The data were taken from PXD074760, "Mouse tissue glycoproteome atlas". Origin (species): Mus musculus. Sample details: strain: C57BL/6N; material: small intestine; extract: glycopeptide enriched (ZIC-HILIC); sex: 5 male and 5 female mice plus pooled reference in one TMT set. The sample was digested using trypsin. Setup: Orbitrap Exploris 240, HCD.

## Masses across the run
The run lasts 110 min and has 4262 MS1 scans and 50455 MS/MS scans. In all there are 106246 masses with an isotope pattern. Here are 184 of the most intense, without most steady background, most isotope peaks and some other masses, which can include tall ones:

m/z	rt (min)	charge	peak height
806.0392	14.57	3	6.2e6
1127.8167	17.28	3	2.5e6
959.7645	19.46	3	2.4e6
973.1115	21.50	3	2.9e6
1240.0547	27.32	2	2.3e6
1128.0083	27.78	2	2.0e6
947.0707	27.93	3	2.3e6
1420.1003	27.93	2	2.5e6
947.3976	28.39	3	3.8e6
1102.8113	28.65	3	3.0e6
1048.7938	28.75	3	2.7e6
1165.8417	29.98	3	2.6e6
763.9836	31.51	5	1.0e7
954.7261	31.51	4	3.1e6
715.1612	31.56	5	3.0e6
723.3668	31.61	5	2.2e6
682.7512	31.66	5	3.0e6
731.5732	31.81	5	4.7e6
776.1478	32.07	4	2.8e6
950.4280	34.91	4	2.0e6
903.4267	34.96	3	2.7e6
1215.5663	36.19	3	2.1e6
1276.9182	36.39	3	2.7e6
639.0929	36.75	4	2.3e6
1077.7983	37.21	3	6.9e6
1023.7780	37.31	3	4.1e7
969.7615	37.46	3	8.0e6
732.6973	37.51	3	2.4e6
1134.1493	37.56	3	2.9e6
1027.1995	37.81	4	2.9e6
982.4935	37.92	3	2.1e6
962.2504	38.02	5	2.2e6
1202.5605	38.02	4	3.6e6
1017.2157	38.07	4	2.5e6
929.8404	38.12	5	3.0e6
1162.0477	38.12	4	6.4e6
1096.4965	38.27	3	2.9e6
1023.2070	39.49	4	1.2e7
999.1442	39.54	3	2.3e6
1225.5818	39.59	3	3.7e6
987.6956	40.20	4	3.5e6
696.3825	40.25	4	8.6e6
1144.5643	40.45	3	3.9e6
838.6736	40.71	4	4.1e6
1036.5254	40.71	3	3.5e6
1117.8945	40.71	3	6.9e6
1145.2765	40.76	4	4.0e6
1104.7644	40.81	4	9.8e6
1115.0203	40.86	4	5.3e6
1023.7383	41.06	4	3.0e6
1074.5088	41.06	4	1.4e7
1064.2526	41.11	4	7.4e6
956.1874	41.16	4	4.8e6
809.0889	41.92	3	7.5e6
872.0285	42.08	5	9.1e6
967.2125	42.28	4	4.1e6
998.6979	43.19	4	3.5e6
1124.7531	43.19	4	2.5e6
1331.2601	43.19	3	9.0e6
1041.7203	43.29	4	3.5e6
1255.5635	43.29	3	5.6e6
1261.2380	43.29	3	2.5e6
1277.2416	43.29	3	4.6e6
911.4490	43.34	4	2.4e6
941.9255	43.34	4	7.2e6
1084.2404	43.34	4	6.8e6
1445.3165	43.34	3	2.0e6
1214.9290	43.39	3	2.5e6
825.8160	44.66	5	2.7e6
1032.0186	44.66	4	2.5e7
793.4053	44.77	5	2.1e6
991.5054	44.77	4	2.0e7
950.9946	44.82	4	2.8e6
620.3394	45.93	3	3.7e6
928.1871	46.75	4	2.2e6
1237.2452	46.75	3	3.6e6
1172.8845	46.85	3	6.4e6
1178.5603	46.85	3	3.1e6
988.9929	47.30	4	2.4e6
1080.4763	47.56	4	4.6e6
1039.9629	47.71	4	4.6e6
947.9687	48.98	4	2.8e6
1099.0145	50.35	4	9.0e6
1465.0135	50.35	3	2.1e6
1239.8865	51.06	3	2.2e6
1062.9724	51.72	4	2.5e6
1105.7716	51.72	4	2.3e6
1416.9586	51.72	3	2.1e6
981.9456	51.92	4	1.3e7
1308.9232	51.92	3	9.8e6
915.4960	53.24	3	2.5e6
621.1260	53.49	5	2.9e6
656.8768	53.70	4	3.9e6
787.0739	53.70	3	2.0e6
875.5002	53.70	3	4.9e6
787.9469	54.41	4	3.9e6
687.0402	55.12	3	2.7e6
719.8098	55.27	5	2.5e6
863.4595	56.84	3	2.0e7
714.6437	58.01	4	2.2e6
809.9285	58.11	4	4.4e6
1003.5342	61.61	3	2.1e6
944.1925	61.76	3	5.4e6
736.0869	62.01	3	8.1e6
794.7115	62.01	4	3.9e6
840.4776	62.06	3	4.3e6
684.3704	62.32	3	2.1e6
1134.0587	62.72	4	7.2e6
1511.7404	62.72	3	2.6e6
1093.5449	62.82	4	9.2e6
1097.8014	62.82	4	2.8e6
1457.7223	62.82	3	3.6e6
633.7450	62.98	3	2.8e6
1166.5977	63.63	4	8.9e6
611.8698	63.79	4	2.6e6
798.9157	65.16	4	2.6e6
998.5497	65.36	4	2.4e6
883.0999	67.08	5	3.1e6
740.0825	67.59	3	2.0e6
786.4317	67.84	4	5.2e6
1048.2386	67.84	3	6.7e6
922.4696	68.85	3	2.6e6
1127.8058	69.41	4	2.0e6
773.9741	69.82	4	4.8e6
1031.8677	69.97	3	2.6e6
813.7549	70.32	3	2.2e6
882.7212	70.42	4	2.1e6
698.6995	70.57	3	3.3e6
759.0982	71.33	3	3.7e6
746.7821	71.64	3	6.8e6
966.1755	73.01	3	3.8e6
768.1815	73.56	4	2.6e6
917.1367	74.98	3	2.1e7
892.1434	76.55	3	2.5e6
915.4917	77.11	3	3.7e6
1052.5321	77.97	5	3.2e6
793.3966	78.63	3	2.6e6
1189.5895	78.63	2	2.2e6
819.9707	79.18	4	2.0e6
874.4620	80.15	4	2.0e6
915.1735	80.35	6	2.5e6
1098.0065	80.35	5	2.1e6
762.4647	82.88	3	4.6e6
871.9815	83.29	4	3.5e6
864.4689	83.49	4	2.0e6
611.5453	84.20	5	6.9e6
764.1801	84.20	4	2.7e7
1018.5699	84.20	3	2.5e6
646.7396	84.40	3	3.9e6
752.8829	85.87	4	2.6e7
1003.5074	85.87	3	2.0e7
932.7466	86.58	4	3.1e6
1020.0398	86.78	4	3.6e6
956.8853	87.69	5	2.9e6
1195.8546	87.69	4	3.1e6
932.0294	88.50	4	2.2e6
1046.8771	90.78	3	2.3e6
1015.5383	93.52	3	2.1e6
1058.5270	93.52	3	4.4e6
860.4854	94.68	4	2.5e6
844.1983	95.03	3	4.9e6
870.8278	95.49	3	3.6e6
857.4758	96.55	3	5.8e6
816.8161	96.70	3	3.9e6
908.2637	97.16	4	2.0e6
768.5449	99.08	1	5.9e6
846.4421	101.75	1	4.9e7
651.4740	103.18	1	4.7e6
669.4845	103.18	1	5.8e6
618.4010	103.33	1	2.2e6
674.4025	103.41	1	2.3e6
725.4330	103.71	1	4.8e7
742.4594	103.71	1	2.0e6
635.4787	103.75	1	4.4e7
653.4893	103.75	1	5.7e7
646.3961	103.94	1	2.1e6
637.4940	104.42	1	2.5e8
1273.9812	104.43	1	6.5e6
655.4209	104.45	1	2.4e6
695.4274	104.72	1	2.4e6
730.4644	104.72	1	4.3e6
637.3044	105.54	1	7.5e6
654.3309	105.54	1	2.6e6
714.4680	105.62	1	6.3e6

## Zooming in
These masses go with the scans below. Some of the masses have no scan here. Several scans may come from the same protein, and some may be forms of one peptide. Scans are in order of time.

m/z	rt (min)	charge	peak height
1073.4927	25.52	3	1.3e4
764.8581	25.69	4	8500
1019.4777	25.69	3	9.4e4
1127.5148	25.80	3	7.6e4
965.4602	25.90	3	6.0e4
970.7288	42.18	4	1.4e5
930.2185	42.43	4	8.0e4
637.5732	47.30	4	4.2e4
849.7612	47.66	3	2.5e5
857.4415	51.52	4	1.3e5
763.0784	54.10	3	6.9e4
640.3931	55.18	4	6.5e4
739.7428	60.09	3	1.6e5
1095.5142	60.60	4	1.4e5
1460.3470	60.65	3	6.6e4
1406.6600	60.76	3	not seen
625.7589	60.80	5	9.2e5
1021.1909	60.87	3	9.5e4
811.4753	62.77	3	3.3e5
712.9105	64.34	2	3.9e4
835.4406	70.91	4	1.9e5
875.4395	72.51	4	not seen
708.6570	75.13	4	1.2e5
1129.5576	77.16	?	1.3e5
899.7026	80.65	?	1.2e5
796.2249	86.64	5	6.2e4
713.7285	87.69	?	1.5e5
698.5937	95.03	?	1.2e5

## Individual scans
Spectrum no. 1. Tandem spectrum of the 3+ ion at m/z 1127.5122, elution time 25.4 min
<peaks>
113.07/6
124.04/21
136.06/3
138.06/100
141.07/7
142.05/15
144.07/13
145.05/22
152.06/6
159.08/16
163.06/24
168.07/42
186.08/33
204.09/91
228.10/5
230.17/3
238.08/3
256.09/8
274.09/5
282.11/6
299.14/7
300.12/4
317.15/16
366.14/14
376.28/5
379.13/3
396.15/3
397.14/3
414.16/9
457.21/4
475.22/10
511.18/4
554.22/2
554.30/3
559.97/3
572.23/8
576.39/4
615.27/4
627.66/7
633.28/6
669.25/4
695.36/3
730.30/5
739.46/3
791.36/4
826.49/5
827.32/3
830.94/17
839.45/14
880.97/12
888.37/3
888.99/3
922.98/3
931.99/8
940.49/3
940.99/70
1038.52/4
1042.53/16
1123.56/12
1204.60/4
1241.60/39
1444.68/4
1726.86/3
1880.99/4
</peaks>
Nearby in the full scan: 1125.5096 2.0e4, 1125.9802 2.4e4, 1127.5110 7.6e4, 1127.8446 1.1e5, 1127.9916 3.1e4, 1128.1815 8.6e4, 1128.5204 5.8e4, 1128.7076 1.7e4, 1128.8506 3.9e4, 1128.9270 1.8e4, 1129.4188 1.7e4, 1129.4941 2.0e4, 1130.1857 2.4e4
Interpreted peaks:
oxonium HexNAc fragment 138.06
oxonium HexNAc fragment 144.07
oxonium HexNAc-2H2O 168.07
oxonium HexNAc-H2O 186.08
oxonium HexNAc 204.09
cleaved tag 230.17
oxonium HexHexNAc 366.14
y1 376.28
Y0+++ 559.97
y3 576.39
Y1+++ 627.66
Y2+++ 695.36
y4 739.46
y5 826.49
Y0++ 839.45
Y1++ 940.99
Y2++ 1042.53
Y3++ 1123.56
Y4++ 1204.60
Y1 1880.99
Candidate sequences:
* [TMT6plex]-ENQNHSYSLK[TMT6plex] plus an N-glycan near 1703 Da; its composition is open [fairly high]

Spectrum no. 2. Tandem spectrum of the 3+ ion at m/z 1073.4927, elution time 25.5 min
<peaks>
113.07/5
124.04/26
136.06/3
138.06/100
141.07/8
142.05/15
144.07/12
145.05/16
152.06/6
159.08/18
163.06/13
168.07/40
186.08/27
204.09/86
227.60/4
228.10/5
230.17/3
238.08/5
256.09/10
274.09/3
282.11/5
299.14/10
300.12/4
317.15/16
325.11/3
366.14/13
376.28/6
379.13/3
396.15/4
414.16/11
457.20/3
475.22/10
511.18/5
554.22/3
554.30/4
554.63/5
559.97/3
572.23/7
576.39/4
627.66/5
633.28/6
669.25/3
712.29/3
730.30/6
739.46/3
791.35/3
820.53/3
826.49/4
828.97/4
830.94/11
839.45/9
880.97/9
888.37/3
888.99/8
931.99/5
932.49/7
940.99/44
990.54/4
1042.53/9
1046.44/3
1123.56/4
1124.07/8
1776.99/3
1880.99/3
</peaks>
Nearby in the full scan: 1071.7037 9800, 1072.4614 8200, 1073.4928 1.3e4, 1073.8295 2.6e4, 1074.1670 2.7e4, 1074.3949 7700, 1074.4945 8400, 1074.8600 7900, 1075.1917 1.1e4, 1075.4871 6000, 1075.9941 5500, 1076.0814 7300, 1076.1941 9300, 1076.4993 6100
Interpreted peaks:
oxonium HexNAc fragment 138.06
oxonium HexNAc fragment 144.07
oxonium HexNAc-2H2O 168.07
oxonium HexNAc-H2O 186.08
oxonium HexNAc 204.09
cleaved tag 230.17
oxonium HexHexNAc 366.14
y1 376.28
Y0+++ 559.97
y3 576.39
Y1+++ 627.66
y4 739.46
y5 826.49
Y0++ 839.45
Y1++ 940.99
Y2++ 1042.53
Y3++ 1123.56
Y3++ isotope 1124.07
Y1 1880.99
Candidate sequences:
* [TMT6plex]-ENQNHSYSLK[TMT6plex] plus an N-glycan near 1541 Da; its composition is open [fairly high]

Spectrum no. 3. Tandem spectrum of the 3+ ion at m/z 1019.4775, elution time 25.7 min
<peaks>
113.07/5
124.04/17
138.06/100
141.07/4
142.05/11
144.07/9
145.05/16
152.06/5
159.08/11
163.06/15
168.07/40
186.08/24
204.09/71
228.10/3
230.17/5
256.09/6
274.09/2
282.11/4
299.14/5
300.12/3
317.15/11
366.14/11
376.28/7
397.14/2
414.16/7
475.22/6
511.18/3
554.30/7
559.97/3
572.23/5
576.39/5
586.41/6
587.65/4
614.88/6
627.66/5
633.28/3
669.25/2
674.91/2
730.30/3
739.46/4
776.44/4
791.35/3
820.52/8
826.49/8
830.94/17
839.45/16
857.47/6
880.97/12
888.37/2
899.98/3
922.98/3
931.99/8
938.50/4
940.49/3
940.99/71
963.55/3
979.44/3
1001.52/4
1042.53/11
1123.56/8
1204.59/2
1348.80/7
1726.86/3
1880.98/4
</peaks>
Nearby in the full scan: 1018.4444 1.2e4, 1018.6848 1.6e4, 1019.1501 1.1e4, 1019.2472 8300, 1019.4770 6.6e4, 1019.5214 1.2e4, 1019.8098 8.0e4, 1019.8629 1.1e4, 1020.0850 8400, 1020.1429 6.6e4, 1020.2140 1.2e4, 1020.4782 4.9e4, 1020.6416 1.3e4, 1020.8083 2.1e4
Interpreted peaks:
oxonium HexNAc fragment 138.06
oxonium HexNAc fragment 144.07
oxonium HexNAc-2H2O 168.07
oxonium HexNAc-H2O 186.08
oxonium HexNAc 204.09
cleaved tag 230.17
oxonium HexHexNAc 366.14
y1 376.28
Y0+++ 559.97
y3 576.39
Y1+++ 627.66
y4 739.46
y5 826.49
Y0++ 839.45
Y1++ 940.99
y6 963.55
Y2++ 1042.53
Y3++ 1123.56
Y4++ 1204.59
Y1 1880.98
Candidate sequences:
* [TMT6plex]-ENQNHSYSLK[TMT6plex] with an N-glycan of about 1379 Da, composition not settled [fairly high]

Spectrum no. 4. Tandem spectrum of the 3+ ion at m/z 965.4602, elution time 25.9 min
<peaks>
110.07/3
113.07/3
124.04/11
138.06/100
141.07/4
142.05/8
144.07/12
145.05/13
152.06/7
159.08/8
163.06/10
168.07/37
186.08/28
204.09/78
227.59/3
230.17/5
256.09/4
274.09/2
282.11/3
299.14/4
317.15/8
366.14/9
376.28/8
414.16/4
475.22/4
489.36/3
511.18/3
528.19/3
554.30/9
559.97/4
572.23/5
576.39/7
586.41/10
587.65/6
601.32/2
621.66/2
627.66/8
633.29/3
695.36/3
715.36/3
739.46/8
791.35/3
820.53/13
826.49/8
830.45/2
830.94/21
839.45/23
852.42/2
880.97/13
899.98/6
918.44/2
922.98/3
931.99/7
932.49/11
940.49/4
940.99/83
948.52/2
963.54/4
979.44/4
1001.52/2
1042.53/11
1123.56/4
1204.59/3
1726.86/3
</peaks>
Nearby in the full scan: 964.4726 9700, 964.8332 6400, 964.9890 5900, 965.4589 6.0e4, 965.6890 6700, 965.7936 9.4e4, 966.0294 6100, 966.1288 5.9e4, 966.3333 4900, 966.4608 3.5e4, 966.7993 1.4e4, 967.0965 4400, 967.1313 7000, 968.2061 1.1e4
Interpreted peaks:
immonium H 110.07
oxonium HexNAc fragment 138.06
oxonium HexNAc fragment 144.07
oxonium HexNAc-2H2O 168.07
oxonium HexNAc-H2O 186.08
oxonium HexNAc 204.09
cleaved tag 230.17
oxonium HexHexNAc 366.14
y1 376.28
y2 489.36
oxonium Hex2HexNAc 528.19
Y0+++ 559.97
y3 576.39
b3 601.32
Y1+++ 627.66
Y2+++ 695.36
b4 715.36
y4 739.46
y5 826.49
Y0++ 839.45
b5 852.42
Y1++ 940.99
y6 963.54
Y2++ 1042.53
Y3++ 1123.56
Y4++ 1204.59
Candidate sequences:
* [TMT6plex]-ENQNHSYSLK[TMT6plex], glycosylated (about 1216 Da of glycan, composition uncertain) [fairly high]

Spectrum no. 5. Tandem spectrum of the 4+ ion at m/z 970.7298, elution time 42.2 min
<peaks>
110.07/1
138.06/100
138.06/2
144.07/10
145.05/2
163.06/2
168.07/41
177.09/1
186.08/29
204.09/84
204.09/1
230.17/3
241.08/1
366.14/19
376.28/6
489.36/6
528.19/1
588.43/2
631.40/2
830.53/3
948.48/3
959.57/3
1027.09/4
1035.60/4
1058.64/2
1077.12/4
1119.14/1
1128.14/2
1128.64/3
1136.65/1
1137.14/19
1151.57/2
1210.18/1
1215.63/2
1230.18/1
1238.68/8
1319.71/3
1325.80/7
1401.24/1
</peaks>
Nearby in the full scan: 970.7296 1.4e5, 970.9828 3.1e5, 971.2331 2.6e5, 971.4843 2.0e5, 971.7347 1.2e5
Interpreted peaks:
oxonium HexNAc fragment 138.06
oxonium HexNAc fragment 144.07
oxonium HexNAc-2H2O 168.07
oxonium HexNAc-H2O 186.08
oxonium HexNAc 204.09
cleaved tag 230.17
oxonium HexHexNAc 366.14
y1 376.28
y2 489.36
oxonium Hex2HexNAc 528.19
y3 588.43
y6 830.53
y7 959.57
Y0++ 1035.60
y8 1058.64
Y1++ 1137.14
Y1+Fuc++ 1210.18
Y2++ 1238.68
Y3++ 1319.71
y11 1325.80
Candidate sequences:
* [TMT6plex]-ANTTQPGIVEGGQVLK[TMT6plex], glycosylated (about 1810 Da of glycan, composition uncertain) [fairly high]

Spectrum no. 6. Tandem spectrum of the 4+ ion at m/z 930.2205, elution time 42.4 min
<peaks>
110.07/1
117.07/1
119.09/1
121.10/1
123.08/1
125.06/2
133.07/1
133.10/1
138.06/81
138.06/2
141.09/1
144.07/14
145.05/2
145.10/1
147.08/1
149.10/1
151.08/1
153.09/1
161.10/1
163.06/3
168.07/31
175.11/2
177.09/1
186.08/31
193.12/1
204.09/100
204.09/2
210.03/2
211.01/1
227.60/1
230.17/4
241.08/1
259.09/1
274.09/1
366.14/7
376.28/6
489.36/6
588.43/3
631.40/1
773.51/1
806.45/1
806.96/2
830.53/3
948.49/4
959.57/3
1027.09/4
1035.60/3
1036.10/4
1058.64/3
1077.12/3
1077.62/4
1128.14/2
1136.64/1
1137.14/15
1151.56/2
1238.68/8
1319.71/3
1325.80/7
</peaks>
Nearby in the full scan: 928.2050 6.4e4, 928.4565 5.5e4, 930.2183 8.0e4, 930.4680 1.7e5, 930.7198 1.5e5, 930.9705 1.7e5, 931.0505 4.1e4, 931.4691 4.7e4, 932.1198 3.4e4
Interpreted peaks:
oxonium HexNAc fragment 138.06
oxonium HexNAc fragment 144.07
oxonium HexNAc-2H2O 168.07
oxonium HexNAc-H2O 186.08
oxonium HexNAc 204.09
cleaved tag 230.17
oxonium HexHexNAc 366.14
y1 376.28
y2 489.36
y3 588.43
y5 773.51
y6 830.53
y7 959.57
Y0++ 1035.60
Y0++ isotope 1036.10
y8 1058.64
Y1++ 1137.14
Y2++ 1238.68
Y3++ 1319.71
y11 1325.80
Candidate sequences:
* [TMT6plex]-ANTTQPGIVEGGQVLK[TMT6plex] with an N-glycan of about 1648 Da, composition not settled [fairly high]

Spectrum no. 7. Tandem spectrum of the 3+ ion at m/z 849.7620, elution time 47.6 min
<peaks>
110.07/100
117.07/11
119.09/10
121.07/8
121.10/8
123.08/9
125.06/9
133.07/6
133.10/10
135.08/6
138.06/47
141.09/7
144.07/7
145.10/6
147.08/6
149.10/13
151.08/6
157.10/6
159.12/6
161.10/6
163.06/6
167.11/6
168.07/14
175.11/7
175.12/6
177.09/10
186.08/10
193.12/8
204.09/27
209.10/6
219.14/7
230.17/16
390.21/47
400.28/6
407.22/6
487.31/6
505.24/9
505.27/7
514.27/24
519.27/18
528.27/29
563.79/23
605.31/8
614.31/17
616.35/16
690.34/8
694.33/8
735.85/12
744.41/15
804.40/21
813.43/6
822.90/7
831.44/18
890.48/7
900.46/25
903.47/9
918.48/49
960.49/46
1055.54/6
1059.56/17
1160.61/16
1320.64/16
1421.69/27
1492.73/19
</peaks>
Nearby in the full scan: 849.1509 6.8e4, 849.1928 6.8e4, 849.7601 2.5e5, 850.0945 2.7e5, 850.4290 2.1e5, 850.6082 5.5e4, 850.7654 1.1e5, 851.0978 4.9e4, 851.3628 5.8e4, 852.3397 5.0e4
Interpreted peaks:
immonium H 110.07
y1 175.12
int(HA) 209.10
cleaved tag 230.17
y4 390.21
b2 400.28
b3 487.31
y5 505.24
b8-H2O++ 519.27
b8++ 528.27
b9++ 563.79
b10-H2O++ 605.31
b10++ 614.31
b4 616.35
b11++ 694.33
b12-H2O++ 735.85
b5 744.41
y7 804.40
b6-H2O 813.43
b14++ 822.90
b6 831.44
a7 890.48
b7-H2O 900.46
y8 903.47
b7 918.48
y9 960.49
b8 1055.54
y10 1059.56
y11 1160.61
y12 1320.64
y13 1421.69
y14 1492.73
Candidate sequences:
* [TMT6plex]-VASEQSSHATC[Carbamidomethyl]TVGVWIDAGSR [high]

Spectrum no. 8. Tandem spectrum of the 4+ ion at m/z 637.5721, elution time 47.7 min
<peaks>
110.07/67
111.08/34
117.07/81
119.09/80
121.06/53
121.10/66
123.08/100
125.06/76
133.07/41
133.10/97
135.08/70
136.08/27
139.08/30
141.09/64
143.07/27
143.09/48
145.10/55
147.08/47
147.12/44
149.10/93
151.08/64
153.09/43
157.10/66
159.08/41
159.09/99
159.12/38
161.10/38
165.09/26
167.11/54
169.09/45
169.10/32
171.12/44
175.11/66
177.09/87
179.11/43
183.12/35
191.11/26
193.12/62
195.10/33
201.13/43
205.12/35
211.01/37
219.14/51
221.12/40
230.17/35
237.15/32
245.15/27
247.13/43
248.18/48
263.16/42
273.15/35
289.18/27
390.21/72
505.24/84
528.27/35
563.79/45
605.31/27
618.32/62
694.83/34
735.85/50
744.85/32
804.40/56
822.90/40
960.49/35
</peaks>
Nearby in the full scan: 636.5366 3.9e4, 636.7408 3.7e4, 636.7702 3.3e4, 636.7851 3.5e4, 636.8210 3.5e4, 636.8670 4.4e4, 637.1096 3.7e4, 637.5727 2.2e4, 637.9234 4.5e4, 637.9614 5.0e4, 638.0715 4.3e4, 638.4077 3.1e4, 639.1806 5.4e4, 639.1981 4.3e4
The same neutral mass as scan 7, at another charge and at about the same time. Shared peaks include scan 7's b8++, b9++, b14++, y4, y5, y7 and y9.
Interpreted peaks:
immonium H 110.07
immonium W 159.09
cleaved tag 230.17
y4 390.21
y5 505.24
b8++ 528.27
b9++ 563.79
b10-H2O++ 605.31
y6 618.32
b12-H2O++ 735.85
b12++ 744.85
y7 804.40
b14++ 822.90
y9 960.49
Candidate sequences:
* [TMT6plex]-VASEQSSHATC[Carbamidomethyl]TVGVWIDAGSR [fairly high]

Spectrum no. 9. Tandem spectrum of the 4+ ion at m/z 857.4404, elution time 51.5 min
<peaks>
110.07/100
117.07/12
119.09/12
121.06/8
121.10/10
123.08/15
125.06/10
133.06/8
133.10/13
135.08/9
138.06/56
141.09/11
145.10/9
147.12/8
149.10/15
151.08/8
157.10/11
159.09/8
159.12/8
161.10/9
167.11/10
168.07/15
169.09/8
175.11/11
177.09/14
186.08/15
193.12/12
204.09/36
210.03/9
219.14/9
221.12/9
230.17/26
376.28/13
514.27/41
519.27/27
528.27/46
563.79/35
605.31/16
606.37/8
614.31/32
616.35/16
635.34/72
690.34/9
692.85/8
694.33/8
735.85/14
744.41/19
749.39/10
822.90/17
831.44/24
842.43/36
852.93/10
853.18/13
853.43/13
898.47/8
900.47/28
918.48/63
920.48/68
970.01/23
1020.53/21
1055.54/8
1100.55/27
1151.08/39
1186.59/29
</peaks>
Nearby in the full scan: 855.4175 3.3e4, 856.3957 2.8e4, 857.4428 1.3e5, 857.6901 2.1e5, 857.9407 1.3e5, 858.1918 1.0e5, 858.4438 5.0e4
Compared with scan 7, this peptide measures about 879.47 Da heavier. Shared peaks include scan 7's b6, b7, b8, b8++, b9++, b10++, b11++ and b14++.
Interpreted peaks:
immonium H 110.07
immonium W 159.09
cleaved tag 230.17
y1 376.28
b8-H2O++ 519.27
b8++ 528.27
b9++ 563.79
b10-H2O++ 605.31
y3 606.37
b10++ 614.31
b4 616.35
y9++ 635.34
y10++ 692.85
b11++ 694.33
b12-H2O++ 735.85
b5 744.41
y11++ 749.39
b14++ 822.90
b6 831.44
y12++ 842.43
parent-H2O++++ 852.93
parent-NH3++++ 853.18
parent-NH3++++ isotope 853.43
y5 898.47
b7-H2O 900.47
b7 918.48
y14++ 920.48
y15++ 970.01
y16++ 1020.53
b8 1055.54
y17++ 1100.55
y18++ 1151.08
y19++ 1186.59
Candidate sequences:
* [TMT6plex]-VASEQSSHATC[Carbamidomethyl]TVGVWIDAGSRYETEK[TMT6plex] [high]

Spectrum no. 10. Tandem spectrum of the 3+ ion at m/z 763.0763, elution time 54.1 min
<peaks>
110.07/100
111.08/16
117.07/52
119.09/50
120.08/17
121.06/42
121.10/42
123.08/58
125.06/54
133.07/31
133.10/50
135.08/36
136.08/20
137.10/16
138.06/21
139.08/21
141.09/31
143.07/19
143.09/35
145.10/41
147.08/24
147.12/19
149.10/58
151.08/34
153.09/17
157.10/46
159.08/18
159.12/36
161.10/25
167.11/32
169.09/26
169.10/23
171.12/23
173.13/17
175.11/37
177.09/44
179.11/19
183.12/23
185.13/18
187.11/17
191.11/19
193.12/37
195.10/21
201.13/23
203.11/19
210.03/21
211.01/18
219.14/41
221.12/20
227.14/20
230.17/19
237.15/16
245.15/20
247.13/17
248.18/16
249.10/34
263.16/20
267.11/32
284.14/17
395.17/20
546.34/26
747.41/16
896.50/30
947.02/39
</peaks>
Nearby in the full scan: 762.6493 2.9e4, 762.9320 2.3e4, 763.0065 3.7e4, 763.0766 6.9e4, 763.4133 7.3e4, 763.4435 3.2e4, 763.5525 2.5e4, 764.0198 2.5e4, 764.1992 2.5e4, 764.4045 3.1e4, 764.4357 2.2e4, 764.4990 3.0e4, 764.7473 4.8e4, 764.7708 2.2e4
Interpreted peaks:
immonium H 110.07
immonium F 120.08
cleaved tag 230.17
b2-H2O 249.10
b2 267.11
b3 395.17
y7++ 546.34
y11++ 747.41
y14++ 896.50
y15++ 947.02
Candidate sequences:
* [Acetyl]-SHQTGIQASEDVK[TMT6plex]EIFAR [fairly high]

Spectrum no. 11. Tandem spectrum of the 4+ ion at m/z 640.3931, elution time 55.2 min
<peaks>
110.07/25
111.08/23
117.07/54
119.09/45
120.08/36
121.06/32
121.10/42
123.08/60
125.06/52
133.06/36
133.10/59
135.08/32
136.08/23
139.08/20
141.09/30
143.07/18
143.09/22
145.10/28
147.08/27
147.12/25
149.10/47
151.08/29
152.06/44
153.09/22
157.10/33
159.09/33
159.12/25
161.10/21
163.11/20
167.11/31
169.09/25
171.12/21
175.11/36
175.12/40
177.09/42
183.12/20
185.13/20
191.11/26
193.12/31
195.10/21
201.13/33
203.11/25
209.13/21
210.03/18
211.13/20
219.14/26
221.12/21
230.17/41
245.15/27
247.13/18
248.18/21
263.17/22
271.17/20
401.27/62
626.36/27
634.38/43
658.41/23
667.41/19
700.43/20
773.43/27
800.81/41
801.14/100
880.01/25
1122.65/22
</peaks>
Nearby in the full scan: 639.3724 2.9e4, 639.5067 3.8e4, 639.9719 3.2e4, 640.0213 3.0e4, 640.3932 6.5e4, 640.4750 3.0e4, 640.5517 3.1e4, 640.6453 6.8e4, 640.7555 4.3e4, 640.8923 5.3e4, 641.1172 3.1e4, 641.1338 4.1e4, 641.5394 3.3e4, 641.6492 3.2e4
Interpreted peaks:
immonium W 159.09
y1 175.12
cleaved tag 230.17
b3++ 401.27
b11+++ 634.38
y5 658.41
b12+++ 667.41
b13+++ 700.43
y6 773.43
Candidate sequences:
* [TMT6plex]-VK[TMT6plex]DLTVQK[TMT6plex]ADDVVWVR [fairly high]

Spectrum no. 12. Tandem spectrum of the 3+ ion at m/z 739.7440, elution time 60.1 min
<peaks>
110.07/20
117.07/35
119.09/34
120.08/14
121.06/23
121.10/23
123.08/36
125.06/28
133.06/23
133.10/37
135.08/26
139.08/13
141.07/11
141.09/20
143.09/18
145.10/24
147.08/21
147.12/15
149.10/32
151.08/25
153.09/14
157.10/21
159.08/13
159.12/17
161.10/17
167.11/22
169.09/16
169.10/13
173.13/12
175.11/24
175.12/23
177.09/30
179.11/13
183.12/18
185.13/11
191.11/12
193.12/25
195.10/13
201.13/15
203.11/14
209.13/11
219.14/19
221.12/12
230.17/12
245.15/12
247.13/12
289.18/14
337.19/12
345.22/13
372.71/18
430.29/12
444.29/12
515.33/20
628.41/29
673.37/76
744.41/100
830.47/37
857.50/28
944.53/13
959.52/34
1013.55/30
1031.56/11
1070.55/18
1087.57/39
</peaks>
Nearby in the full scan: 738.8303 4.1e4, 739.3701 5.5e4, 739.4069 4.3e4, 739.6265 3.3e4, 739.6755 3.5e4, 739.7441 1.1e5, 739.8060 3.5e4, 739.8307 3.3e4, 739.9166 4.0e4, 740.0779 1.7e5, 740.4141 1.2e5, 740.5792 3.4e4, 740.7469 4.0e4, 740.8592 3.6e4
Interpreted peaks:
y1 175.12
cleaved tag 230.17
y3 345.22
b2 430.29
y4 444.29
y5 515.33
y6 628.41
b4 673.37
b5 744.41
y8 830.47
b6 857.50
b7 944.53
y9 959.52
b8-H2O 1013.55
b8 1031.56
y10-NH3 1070.55
y10 1087.57
Candidate sequences:
* [TMT6plex]-TVQDALSSVQESDIAVVAR [high]

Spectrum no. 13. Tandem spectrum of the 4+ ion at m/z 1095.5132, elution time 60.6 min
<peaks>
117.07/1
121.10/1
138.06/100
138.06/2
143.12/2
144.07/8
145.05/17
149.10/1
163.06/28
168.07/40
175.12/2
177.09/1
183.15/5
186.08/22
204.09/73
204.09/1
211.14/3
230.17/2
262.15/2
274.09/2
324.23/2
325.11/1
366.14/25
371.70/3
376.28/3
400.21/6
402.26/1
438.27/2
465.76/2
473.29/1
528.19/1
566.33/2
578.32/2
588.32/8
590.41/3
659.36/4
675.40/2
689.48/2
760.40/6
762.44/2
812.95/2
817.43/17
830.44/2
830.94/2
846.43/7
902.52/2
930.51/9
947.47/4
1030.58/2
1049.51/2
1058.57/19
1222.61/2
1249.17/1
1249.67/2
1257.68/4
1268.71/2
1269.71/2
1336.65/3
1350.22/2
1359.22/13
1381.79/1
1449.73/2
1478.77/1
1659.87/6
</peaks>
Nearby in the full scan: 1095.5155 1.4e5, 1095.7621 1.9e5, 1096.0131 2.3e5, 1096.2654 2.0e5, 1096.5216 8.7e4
Interpreted peaks:
oxonium HexNAc fragment 138.06
oxonium HexNAc fragment 144.07
oxonium HexNAc-2H2O 168.07
y1 175.12
int(PI-CO) 183.15
oxonium HexNAc-H2O 186.08
oxonium HexNAc 204.09
int(PI) 211.14
cleaved tag 230.17
y2 262.15
int(PIL) 324.23
oxonium HexHexNAc 366.14
b2 402.26
int(PILN) 438.27
b3 473.29
oxonium Hex2HexNAc 528.19
int(PILNQ) 566.33
b4 588.32
b5 659.36
b6 760.40
b7 817.43
a8 902.52
b8 930.51
a9 1030.58
b9 1058.57
Y0++ 1257.68
b11 1268.71
b11 isotope 1269.71
Y1++ 1359.22
b12 1381.79
Candidate sequences:
* [TMT6plex]-TAADATGLQPILNQFTPANVSR carrying about 1865 Da of N-glycan of unsettled composition [fairly high]

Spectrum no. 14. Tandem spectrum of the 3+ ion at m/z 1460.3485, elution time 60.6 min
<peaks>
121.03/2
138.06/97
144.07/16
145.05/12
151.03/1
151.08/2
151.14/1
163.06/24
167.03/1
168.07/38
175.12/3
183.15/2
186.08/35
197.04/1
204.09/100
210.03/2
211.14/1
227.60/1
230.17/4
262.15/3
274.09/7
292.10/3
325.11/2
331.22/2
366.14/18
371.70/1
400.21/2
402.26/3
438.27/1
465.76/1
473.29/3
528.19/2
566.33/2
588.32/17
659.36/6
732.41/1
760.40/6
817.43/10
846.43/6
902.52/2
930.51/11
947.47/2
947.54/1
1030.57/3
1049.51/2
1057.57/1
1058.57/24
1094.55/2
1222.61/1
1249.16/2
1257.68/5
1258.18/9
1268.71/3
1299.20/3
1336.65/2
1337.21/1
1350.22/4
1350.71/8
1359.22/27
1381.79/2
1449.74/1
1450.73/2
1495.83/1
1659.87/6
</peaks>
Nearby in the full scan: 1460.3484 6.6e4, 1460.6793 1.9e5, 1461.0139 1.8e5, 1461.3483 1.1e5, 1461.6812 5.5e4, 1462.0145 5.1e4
Interpreted peaks:
oxonium HexNAc fragment 138.06
oxonium HexNAc fragment 144.07
oxonium HexNAc-2H2O 168.07
y1 175.12
int(PI-CO) 183.15
oxonium HexNAc-H2O 186.08
oxonium HexNAc 204.09
int(PI) 211.14
cleaved tag 230.17
y2 262.15
b1 331.22
oxonium HexHexNAc 366.14
b2 402.26
int(PILN) 438.27
b3 473.29
oxonium Hex2HexNAc 528.19
int(PILNQ) 566.33
b4 588.32
b5 659.36
a6 732.41
b6 760.40
b7 817.43
a8 902.52
b8 930.51
a9 1030.57
b9 1058.57
Y0++ 1257.68
Y0++ isotope 1258.18
b11 1268.71
Y1++ 1359.22
b12 1381.79
b13 1495.83
Candidate sequences:
* [TMT6plex]-TAADATGLQPILNQFTPANVSR plus an N-glycan near 1865 Da; its composition is open [fairly high]

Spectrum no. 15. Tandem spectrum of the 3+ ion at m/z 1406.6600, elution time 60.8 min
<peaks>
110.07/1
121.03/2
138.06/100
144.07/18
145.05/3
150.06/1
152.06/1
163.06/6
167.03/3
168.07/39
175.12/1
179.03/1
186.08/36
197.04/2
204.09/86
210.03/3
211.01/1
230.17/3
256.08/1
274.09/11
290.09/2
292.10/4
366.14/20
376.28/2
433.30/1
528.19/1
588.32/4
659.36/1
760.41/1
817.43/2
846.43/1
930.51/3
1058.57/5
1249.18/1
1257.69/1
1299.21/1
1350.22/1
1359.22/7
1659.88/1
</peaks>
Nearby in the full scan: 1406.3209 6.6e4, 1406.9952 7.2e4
Interpreted peaks:
oxonium HexNAc fragment 138.06
oxonium HexNAc fragment 144.07
oxonium HexNAc-2H2O 168.07
y1 175.12
oxonium HexNAc-H2O 186.08
oxonium HexNAc 204.09
cleaved tag 230.17
oxonium HexHexNAc 366.14
oxonium Hex2HexNAc 528.19
b4 588.32
b5 659.36
b6 760.41
b7 817.43
b8 930.51
b9 1058.57
Y0++ 1257.69
Y1++ 1359.22
Candidate sequences:
* [TMT6plex]-TAADATGLQPILNQFTPANVSR, glycosylated (about 1703 Da of glycan, composition uncertain), taking the precursor as the M+1 isotope peak [fairly high]

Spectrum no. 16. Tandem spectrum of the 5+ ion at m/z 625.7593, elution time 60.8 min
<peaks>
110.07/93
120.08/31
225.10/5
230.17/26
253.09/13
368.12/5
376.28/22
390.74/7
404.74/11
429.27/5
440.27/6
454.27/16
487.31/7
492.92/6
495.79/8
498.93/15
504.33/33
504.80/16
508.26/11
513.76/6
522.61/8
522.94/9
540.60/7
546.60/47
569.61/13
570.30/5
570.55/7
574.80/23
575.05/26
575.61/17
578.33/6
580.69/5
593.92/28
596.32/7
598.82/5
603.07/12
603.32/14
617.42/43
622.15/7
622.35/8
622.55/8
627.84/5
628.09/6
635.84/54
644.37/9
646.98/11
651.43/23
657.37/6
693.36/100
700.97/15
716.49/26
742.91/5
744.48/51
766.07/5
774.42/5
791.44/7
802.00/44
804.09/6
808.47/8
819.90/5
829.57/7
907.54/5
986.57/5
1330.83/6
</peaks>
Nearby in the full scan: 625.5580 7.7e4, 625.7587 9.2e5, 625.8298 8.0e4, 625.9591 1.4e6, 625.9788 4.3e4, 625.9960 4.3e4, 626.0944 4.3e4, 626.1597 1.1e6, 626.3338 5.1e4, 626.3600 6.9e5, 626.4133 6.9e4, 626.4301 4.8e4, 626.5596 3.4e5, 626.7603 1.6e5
Interpreted peaks:
immonium H 110.07
immonium F 120.08
int(DH-CO) 225.10
cleaved tag 230.17
int(DH) 253.09
int(DDH) 368.12
y1 376.28
b5++ 404.74
b6++ 454.27
y2-NH3 487.31
b7-H2O++ 495.79
y2 504.33
b7++ 504.80
b11+++ 508.26
b12+++ 546.60
b13+++ 575.61
b8++ 578.33
y11+++ 580.69
y6++ 593.92
y3 617.42
parent-H2O^5 622.15
parent-NH3^5 622.35
parent-NH3^5 isotope 622.55
b9++ 635.84
b4-NH3 644.37
b15+++ 646.98
y7++ 651.43
y13+++ 657.37
b10++ 693.36
y8++ 700.97
y4 716.49
y9++ 744.48
b16+++ 766.07
b5-NH3 791.44
y10++ 802.00
b5 808.47
y5 829.57
b6 907.54
Candidate sequences:
* [TMT6plex]-RGFAFVTFDDHDSVDK[TMT6plex]IVIQK[TMT6plex] [high]

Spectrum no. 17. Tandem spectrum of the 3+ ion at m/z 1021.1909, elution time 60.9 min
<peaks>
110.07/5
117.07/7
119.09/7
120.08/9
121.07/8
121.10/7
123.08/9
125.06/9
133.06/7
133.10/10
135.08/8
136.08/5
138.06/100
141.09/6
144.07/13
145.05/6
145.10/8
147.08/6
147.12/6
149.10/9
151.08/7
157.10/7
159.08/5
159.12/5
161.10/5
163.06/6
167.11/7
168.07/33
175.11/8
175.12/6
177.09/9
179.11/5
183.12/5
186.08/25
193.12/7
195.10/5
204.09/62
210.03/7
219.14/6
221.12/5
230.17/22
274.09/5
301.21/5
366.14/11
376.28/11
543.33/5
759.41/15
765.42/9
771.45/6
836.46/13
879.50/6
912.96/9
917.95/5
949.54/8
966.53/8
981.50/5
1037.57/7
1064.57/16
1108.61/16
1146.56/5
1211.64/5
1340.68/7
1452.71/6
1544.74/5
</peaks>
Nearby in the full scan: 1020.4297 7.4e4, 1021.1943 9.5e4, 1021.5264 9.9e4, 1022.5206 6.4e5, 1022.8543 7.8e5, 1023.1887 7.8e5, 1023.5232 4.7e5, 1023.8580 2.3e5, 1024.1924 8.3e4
Interpreted peaks:
immonium F 120.08
immonium Y 136.08
y1 175.12
cleaved tag 230.17
b1 301.21
b3 543.33
b9++ 759.41
b5 771.45
y10-NH3 1146.56
y13 1544.74
Candidate sequences:
* [TMT6plex]-AIEIDNK[TMT6plex]C[Carbamidomethyl]DFAYETMGTIEVQR [low]

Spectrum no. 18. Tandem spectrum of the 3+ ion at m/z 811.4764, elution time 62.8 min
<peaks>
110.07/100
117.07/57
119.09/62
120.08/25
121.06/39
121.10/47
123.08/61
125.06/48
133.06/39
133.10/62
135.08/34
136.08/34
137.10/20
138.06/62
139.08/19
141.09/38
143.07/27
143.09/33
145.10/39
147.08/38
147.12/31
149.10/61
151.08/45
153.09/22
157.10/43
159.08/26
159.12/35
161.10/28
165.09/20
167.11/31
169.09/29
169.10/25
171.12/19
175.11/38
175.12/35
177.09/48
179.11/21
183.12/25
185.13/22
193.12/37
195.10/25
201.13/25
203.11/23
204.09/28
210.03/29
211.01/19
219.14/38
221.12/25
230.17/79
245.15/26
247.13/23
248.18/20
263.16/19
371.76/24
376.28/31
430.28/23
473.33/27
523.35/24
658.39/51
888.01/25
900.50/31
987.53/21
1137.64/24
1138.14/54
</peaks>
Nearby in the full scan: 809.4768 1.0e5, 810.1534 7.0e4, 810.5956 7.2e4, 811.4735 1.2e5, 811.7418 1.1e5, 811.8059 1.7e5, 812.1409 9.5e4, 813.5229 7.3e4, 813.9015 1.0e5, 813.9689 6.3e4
Interpreted peaks:
immonium F 120.08
y1 175.12
cleaved tag 230.17
y4 430.28
y6 658.39
b12++ 888.01
Candidate sequences:
* [TMT6plex]-FAANINK[TMT6plex]ESIIDVEGVVR [low]

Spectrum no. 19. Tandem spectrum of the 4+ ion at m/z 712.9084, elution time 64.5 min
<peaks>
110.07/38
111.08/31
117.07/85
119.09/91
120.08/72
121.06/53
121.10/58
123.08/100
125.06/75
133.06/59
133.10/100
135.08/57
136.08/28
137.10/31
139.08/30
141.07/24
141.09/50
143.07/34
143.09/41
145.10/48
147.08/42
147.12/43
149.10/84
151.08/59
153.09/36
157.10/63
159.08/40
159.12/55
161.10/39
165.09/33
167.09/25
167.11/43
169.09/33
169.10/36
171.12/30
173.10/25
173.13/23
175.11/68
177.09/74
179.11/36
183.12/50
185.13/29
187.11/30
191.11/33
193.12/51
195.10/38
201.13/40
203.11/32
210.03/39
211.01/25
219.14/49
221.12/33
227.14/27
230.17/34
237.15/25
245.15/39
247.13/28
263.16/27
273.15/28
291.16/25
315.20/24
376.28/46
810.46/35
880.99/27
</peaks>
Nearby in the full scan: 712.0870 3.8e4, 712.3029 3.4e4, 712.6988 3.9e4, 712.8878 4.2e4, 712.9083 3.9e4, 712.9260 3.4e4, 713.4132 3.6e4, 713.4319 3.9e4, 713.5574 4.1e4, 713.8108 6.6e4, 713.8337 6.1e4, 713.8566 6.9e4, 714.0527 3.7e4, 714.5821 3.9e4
Interpreted peaks:
immonium H 110.07
immonium F 120.08
cleaved tag 230.17
y1 376.28
y5 810.46
b16-NH3++ 880.99
Candidate sequences:
* [TMT6plex]-RPSGHLVSVLSGAEASFLSSM[Oxidation]IK[TMT6plex] with an M+1 precursor [very low]

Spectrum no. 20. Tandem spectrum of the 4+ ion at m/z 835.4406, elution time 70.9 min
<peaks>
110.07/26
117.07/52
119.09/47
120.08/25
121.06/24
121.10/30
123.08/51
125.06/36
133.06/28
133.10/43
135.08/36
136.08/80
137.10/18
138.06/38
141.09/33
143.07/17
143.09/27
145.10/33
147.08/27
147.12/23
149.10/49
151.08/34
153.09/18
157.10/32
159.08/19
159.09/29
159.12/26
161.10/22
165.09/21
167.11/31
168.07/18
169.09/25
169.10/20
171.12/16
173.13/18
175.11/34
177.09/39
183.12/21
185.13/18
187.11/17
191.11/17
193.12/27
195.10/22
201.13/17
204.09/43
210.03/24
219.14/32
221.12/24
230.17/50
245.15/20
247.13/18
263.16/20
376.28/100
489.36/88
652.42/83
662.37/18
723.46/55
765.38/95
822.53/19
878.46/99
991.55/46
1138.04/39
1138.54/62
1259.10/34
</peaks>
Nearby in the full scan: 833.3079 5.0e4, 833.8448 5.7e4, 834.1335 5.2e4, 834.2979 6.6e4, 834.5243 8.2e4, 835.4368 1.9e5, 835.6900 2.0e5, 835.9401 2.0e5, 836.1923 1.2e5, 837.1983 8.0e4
Interpreted peaks:
immonium Y 136.08
immonium W 159.09
cleaved tag 230.17
y1 376.28
y2 489.36
y3 652.42
y4 723.46
b4 765.38
y5 822.53
b5 878.46
b6 991.55
b16++ 1138.04
b16++ isotope 1138.54
b18++ 1259.10
Candidate sequences:
* [TMT6plex]-YWGEIISQQYNYDRDNIEVAYLK[TMT6plex] [fairly high]

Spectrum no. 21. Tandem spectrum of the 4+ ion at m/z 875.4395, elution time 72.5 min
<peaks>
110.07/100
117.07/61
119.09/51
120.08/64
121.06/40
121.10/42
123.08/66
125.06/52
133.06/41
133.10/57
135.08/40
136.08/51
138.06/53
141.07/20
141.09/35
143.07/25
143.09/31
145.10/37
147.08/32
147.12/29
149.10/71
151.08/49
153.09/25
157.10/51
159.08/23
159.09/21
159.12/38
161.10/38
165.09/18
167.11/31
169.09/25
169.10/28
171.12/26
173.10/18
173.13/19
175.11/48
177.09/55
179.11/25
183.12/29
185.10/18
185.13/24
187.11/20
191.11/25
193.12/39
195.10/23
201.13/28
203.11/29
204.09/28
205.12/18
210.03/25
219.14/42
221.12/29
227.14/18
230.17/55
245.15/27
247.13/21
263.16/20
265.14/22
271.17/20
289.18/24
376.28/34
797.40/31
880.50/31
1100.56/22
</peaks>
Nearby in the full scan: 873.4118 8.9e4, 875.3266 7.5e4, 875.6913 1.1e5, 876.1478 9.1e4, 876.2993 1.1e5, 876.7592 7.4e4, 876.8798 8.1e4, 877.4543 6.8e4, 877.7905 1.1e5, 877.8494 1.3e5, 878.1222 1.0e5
Interpreted peaks:
immonium H 110.07
immonium F 120.08
immonium Y 136.08
cleaved tag 230.17
y1 376.28
b5 797.40
y5 880.50
b8 1100.56
Candidate sequences:
* [TMT6plex]-FFTGDVFGYHGYTFANLGEHEFVEEK[TMT6plex] [low]

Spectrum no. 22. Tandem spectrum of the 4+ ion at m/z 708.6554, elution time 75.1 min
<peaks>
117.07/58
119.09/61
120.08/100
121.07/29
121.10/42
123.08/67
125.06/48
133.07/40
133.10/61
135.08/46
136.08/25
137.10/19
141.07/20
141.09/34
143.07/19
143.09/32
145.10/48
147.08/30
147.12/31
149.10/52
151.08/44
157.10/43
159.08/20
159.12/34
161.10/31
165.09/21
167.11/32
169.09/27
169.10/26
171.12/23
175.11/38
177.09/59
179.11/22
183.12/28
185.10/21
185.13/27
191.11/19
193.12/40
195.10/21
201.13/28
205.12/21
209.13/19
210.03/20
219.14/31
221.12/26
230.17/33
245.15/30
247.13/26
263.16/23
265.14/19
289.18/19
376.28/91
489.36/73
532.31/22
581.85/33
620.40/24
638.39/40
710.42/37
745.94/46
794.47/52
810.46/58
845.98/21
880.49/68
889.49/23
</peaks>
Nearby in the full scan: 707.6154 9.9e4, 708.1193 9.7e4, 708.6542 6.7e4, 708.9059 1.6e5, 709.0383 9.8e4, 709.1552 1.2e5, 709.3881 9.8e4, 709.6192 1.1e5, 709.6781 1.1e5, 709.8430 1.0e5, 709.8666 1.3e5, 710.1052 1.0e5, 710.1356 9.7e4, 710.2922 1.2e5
Interpreted peaks:
immonium F 120.08
cleaved tag 230.17
y1 376.28
y2 489.36
b8++ 532.31
b9++ 581.85
y3 620.40
b10++ 638.39
b12++ 710.42
b13++ 745.94
y5 794.47
b14++ 810.46
b15++ 845.98
b16-H2O++ 880.49
b16++ 889.49
Candidate sequences:
* [TMT6plex]-RPSGHLVSVLSGAEASFLSSMIK[TMT6plex] [high]

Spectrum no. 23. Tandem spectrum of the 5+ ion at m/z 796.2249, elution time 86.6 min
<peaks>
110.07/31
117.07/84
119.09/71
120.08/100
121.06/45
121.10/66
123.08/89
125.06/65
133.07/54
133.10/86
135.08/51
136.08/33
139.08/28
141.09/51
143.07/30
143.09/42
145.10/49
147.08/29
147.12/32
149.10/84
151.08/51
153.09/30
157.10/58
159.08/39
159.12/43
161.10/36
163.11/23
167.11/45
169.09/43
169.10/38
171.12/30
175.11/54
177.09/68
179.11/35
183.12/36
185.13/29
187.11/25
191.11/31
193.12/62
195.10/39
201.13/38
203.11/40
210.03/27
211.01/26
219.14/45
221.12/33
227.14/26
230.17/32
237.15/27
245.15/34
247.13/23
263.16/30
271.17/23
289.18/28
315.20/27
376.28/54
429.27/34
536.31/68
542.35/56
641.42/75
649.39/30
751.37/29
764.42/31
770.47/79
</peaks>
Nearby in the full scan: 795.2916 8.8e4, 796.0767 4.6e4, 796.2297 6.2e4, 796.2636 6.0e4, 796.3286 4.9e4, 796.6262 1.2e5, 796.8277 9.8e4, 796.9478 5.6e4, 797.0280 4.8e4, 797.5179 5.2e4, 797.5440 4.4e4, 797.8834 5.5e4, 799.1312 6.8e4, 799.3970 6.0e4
Interpreted peaks:
immonium H 110.07
immonium F 120.08
cleaved tag 230.17
y1 376.28
b2 429.27
y2 536.31
b3 542.35
b4 641.42
y3 649.39
y4 764.42
b5 770.47
Candidate sequences:
* [TMT6plex]-QALVEFDTAIQEILVTHWHSDHSGGIVDIC[Carbamidomethyl]K[TMT6plex] [fairly high]

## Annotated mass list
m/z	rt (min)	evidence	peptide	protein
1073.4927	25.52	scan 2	[TMT6plex]-ENQNHSYSLK[TMT6plex], glycosylated (about 1541 Da of glycan, composition uncertain)	Itgav
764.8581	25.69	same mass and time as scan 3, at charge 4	[TMT6plex]-ENQNHSYSLK[TMT6plex] plus an N-glycan near 1379 Da; its composition is open	Itgav
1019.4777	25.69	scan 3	[TMT6plex]-ENQNHSYSLK[TMT6plex], glycosylated (about 1379 Da of glycan, composition uncertain)	Itgav
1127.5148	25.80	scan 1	[TMT6plex]-ENQNHSYSLK[TMT6plex] plus an N-glycan near 1703 Da; its composition is open	Itgav
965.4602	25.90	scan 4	[TMT6plex]-ENQNHSYSLK[TMT6plex] plus an N-glycan near 1216 Da; its composition is open	Itgav
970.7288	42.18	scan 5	[TMT6plex]-ANTTQPGIVEGGQVLK[TMT6plex], glycosylated (about 1810 Da of glycan, composition uncertain)	Itgav
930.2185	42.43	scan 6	[TMT6plex]-ANTTQPGIVEGGQVLK[TMT6plex] carrying about 1648 Da of N-glycan of unsettled composition	Itgav
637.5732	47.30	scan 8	[TMT6plex]-VASEQSSHATC[Carbamidomethyl]TVGVWIDAGSR	Uqcrc1
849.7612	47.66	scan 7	[TMT6plex]-VASEQSSHATC[Carbamidomethyl]TVGVWIDAGSR	Uqcrc1
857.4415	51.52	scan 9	[TMT6plex]-VASEQSSHATC[Carbamidomethyl]TVGVWIDAGSRYETEK[TMT6plex]	Uqcrc1
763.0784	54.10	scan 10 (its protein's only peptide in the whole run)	[Acetyl]-SHQTGIQASEDVK[TMT6plex]EIFAR	Twf1 (rests on one peptide)
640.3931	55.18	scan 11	[TMT6plex]-VK[TMT6plex]DLTVQK[TMT6plex]ADDVVWVR	Dars1
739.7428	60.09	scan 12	[TMT6plex]-TVQDALSSVQESDIAVVAR	Apoc3
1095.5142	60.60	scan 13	[TMT6plex]-TAADATGLQPILNQFTPANVSR, glycosylated (about 1865 Da of glycan, composition uncertain)	Itgav
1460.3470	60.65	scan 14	[TMT6plex]-TAADATGLQPILNQFTPANVSR with an N-glycan of about 1865 Da, composition not settled	Itgav
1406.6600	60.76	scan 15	[TMT6plex]-TAADATGLQPILNQFTPANVSR with an N-glycan of about 1703 Da, composition not settled, taking the precursor as the M+1 isotope peak	Itgav
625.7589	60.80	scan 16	[TMT6plex]-RGFAFVTFDDHDSVDK[TMT6plex]IVIQK[TMT6plex]	Hnrnpa1
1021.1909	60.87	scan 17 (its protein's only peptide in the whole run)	[TMT6plex]-AIEIDNK[TMT6plex]C[Carbamidomethyl]DFAYETMGTIEVQR (uncertain)	Tomm70, if the peptide is right (rests on one peptide)
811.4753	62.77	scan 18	[TMT6plex]-FAANINK[TMT6plex]ESIIDVEGVVR (uncertain)	Dars1, if the peptide is right
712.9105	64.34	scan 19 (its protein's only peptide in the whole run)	[TMT6plex]-RPSGHLVSVLSGAEASFLSSM[Oxidation]IK[TMT6plex] with an M+1 precursor (only a guess)	Reg3g, if the peptide is right (rests on one peptide)
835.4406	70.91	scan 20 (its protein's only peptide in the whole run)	[TMT6plex]-YWGEIISQQYNYDRDNIEVAYLK[TMT6plex]	Ide (rests on one peptide)
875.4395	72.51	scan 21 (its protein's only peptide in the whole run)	[TMT6plex]-FFTGDVFGYHGYTFANLGEHEFVEEK[TMT6plex] (uncertain)	Sae1, if the peptide is right (rests on one peptide)
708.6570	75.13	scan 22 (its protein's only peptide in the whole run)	[TMT6plex]-RPSGHLVSVLSGAEASFLSSMIK[TMT6plex]	Reg3g (rests on one peptide)
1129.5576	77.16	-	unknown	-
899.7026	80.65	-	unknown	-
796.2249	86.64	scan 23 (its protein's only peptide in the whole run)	[TMT6plex]-QALVEFDTAIQEILVTHWHSDHSGGIVDIC[Carbamidomethyl]K[TMT6plex]	Lactb2 (rests on one peptide)
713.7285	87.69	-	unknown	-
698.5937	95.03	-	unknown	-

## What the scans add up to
- Scans 1, 2, 3, 4, 5, 6, 13, 14 and 15: 3 peptides of Integrin alpha-V (Itgav, P43406). These scans cover residues 73-88, 597-618 and 938-947 of its 1044 residues.
- Scans 7, 8 and 9: 2 peptides of Cytochrome b-c1 complex subunit 1, mitochondrial (Uqcrc1, Q9CZ13). These scans cover residues 59-85 of its 480 residues.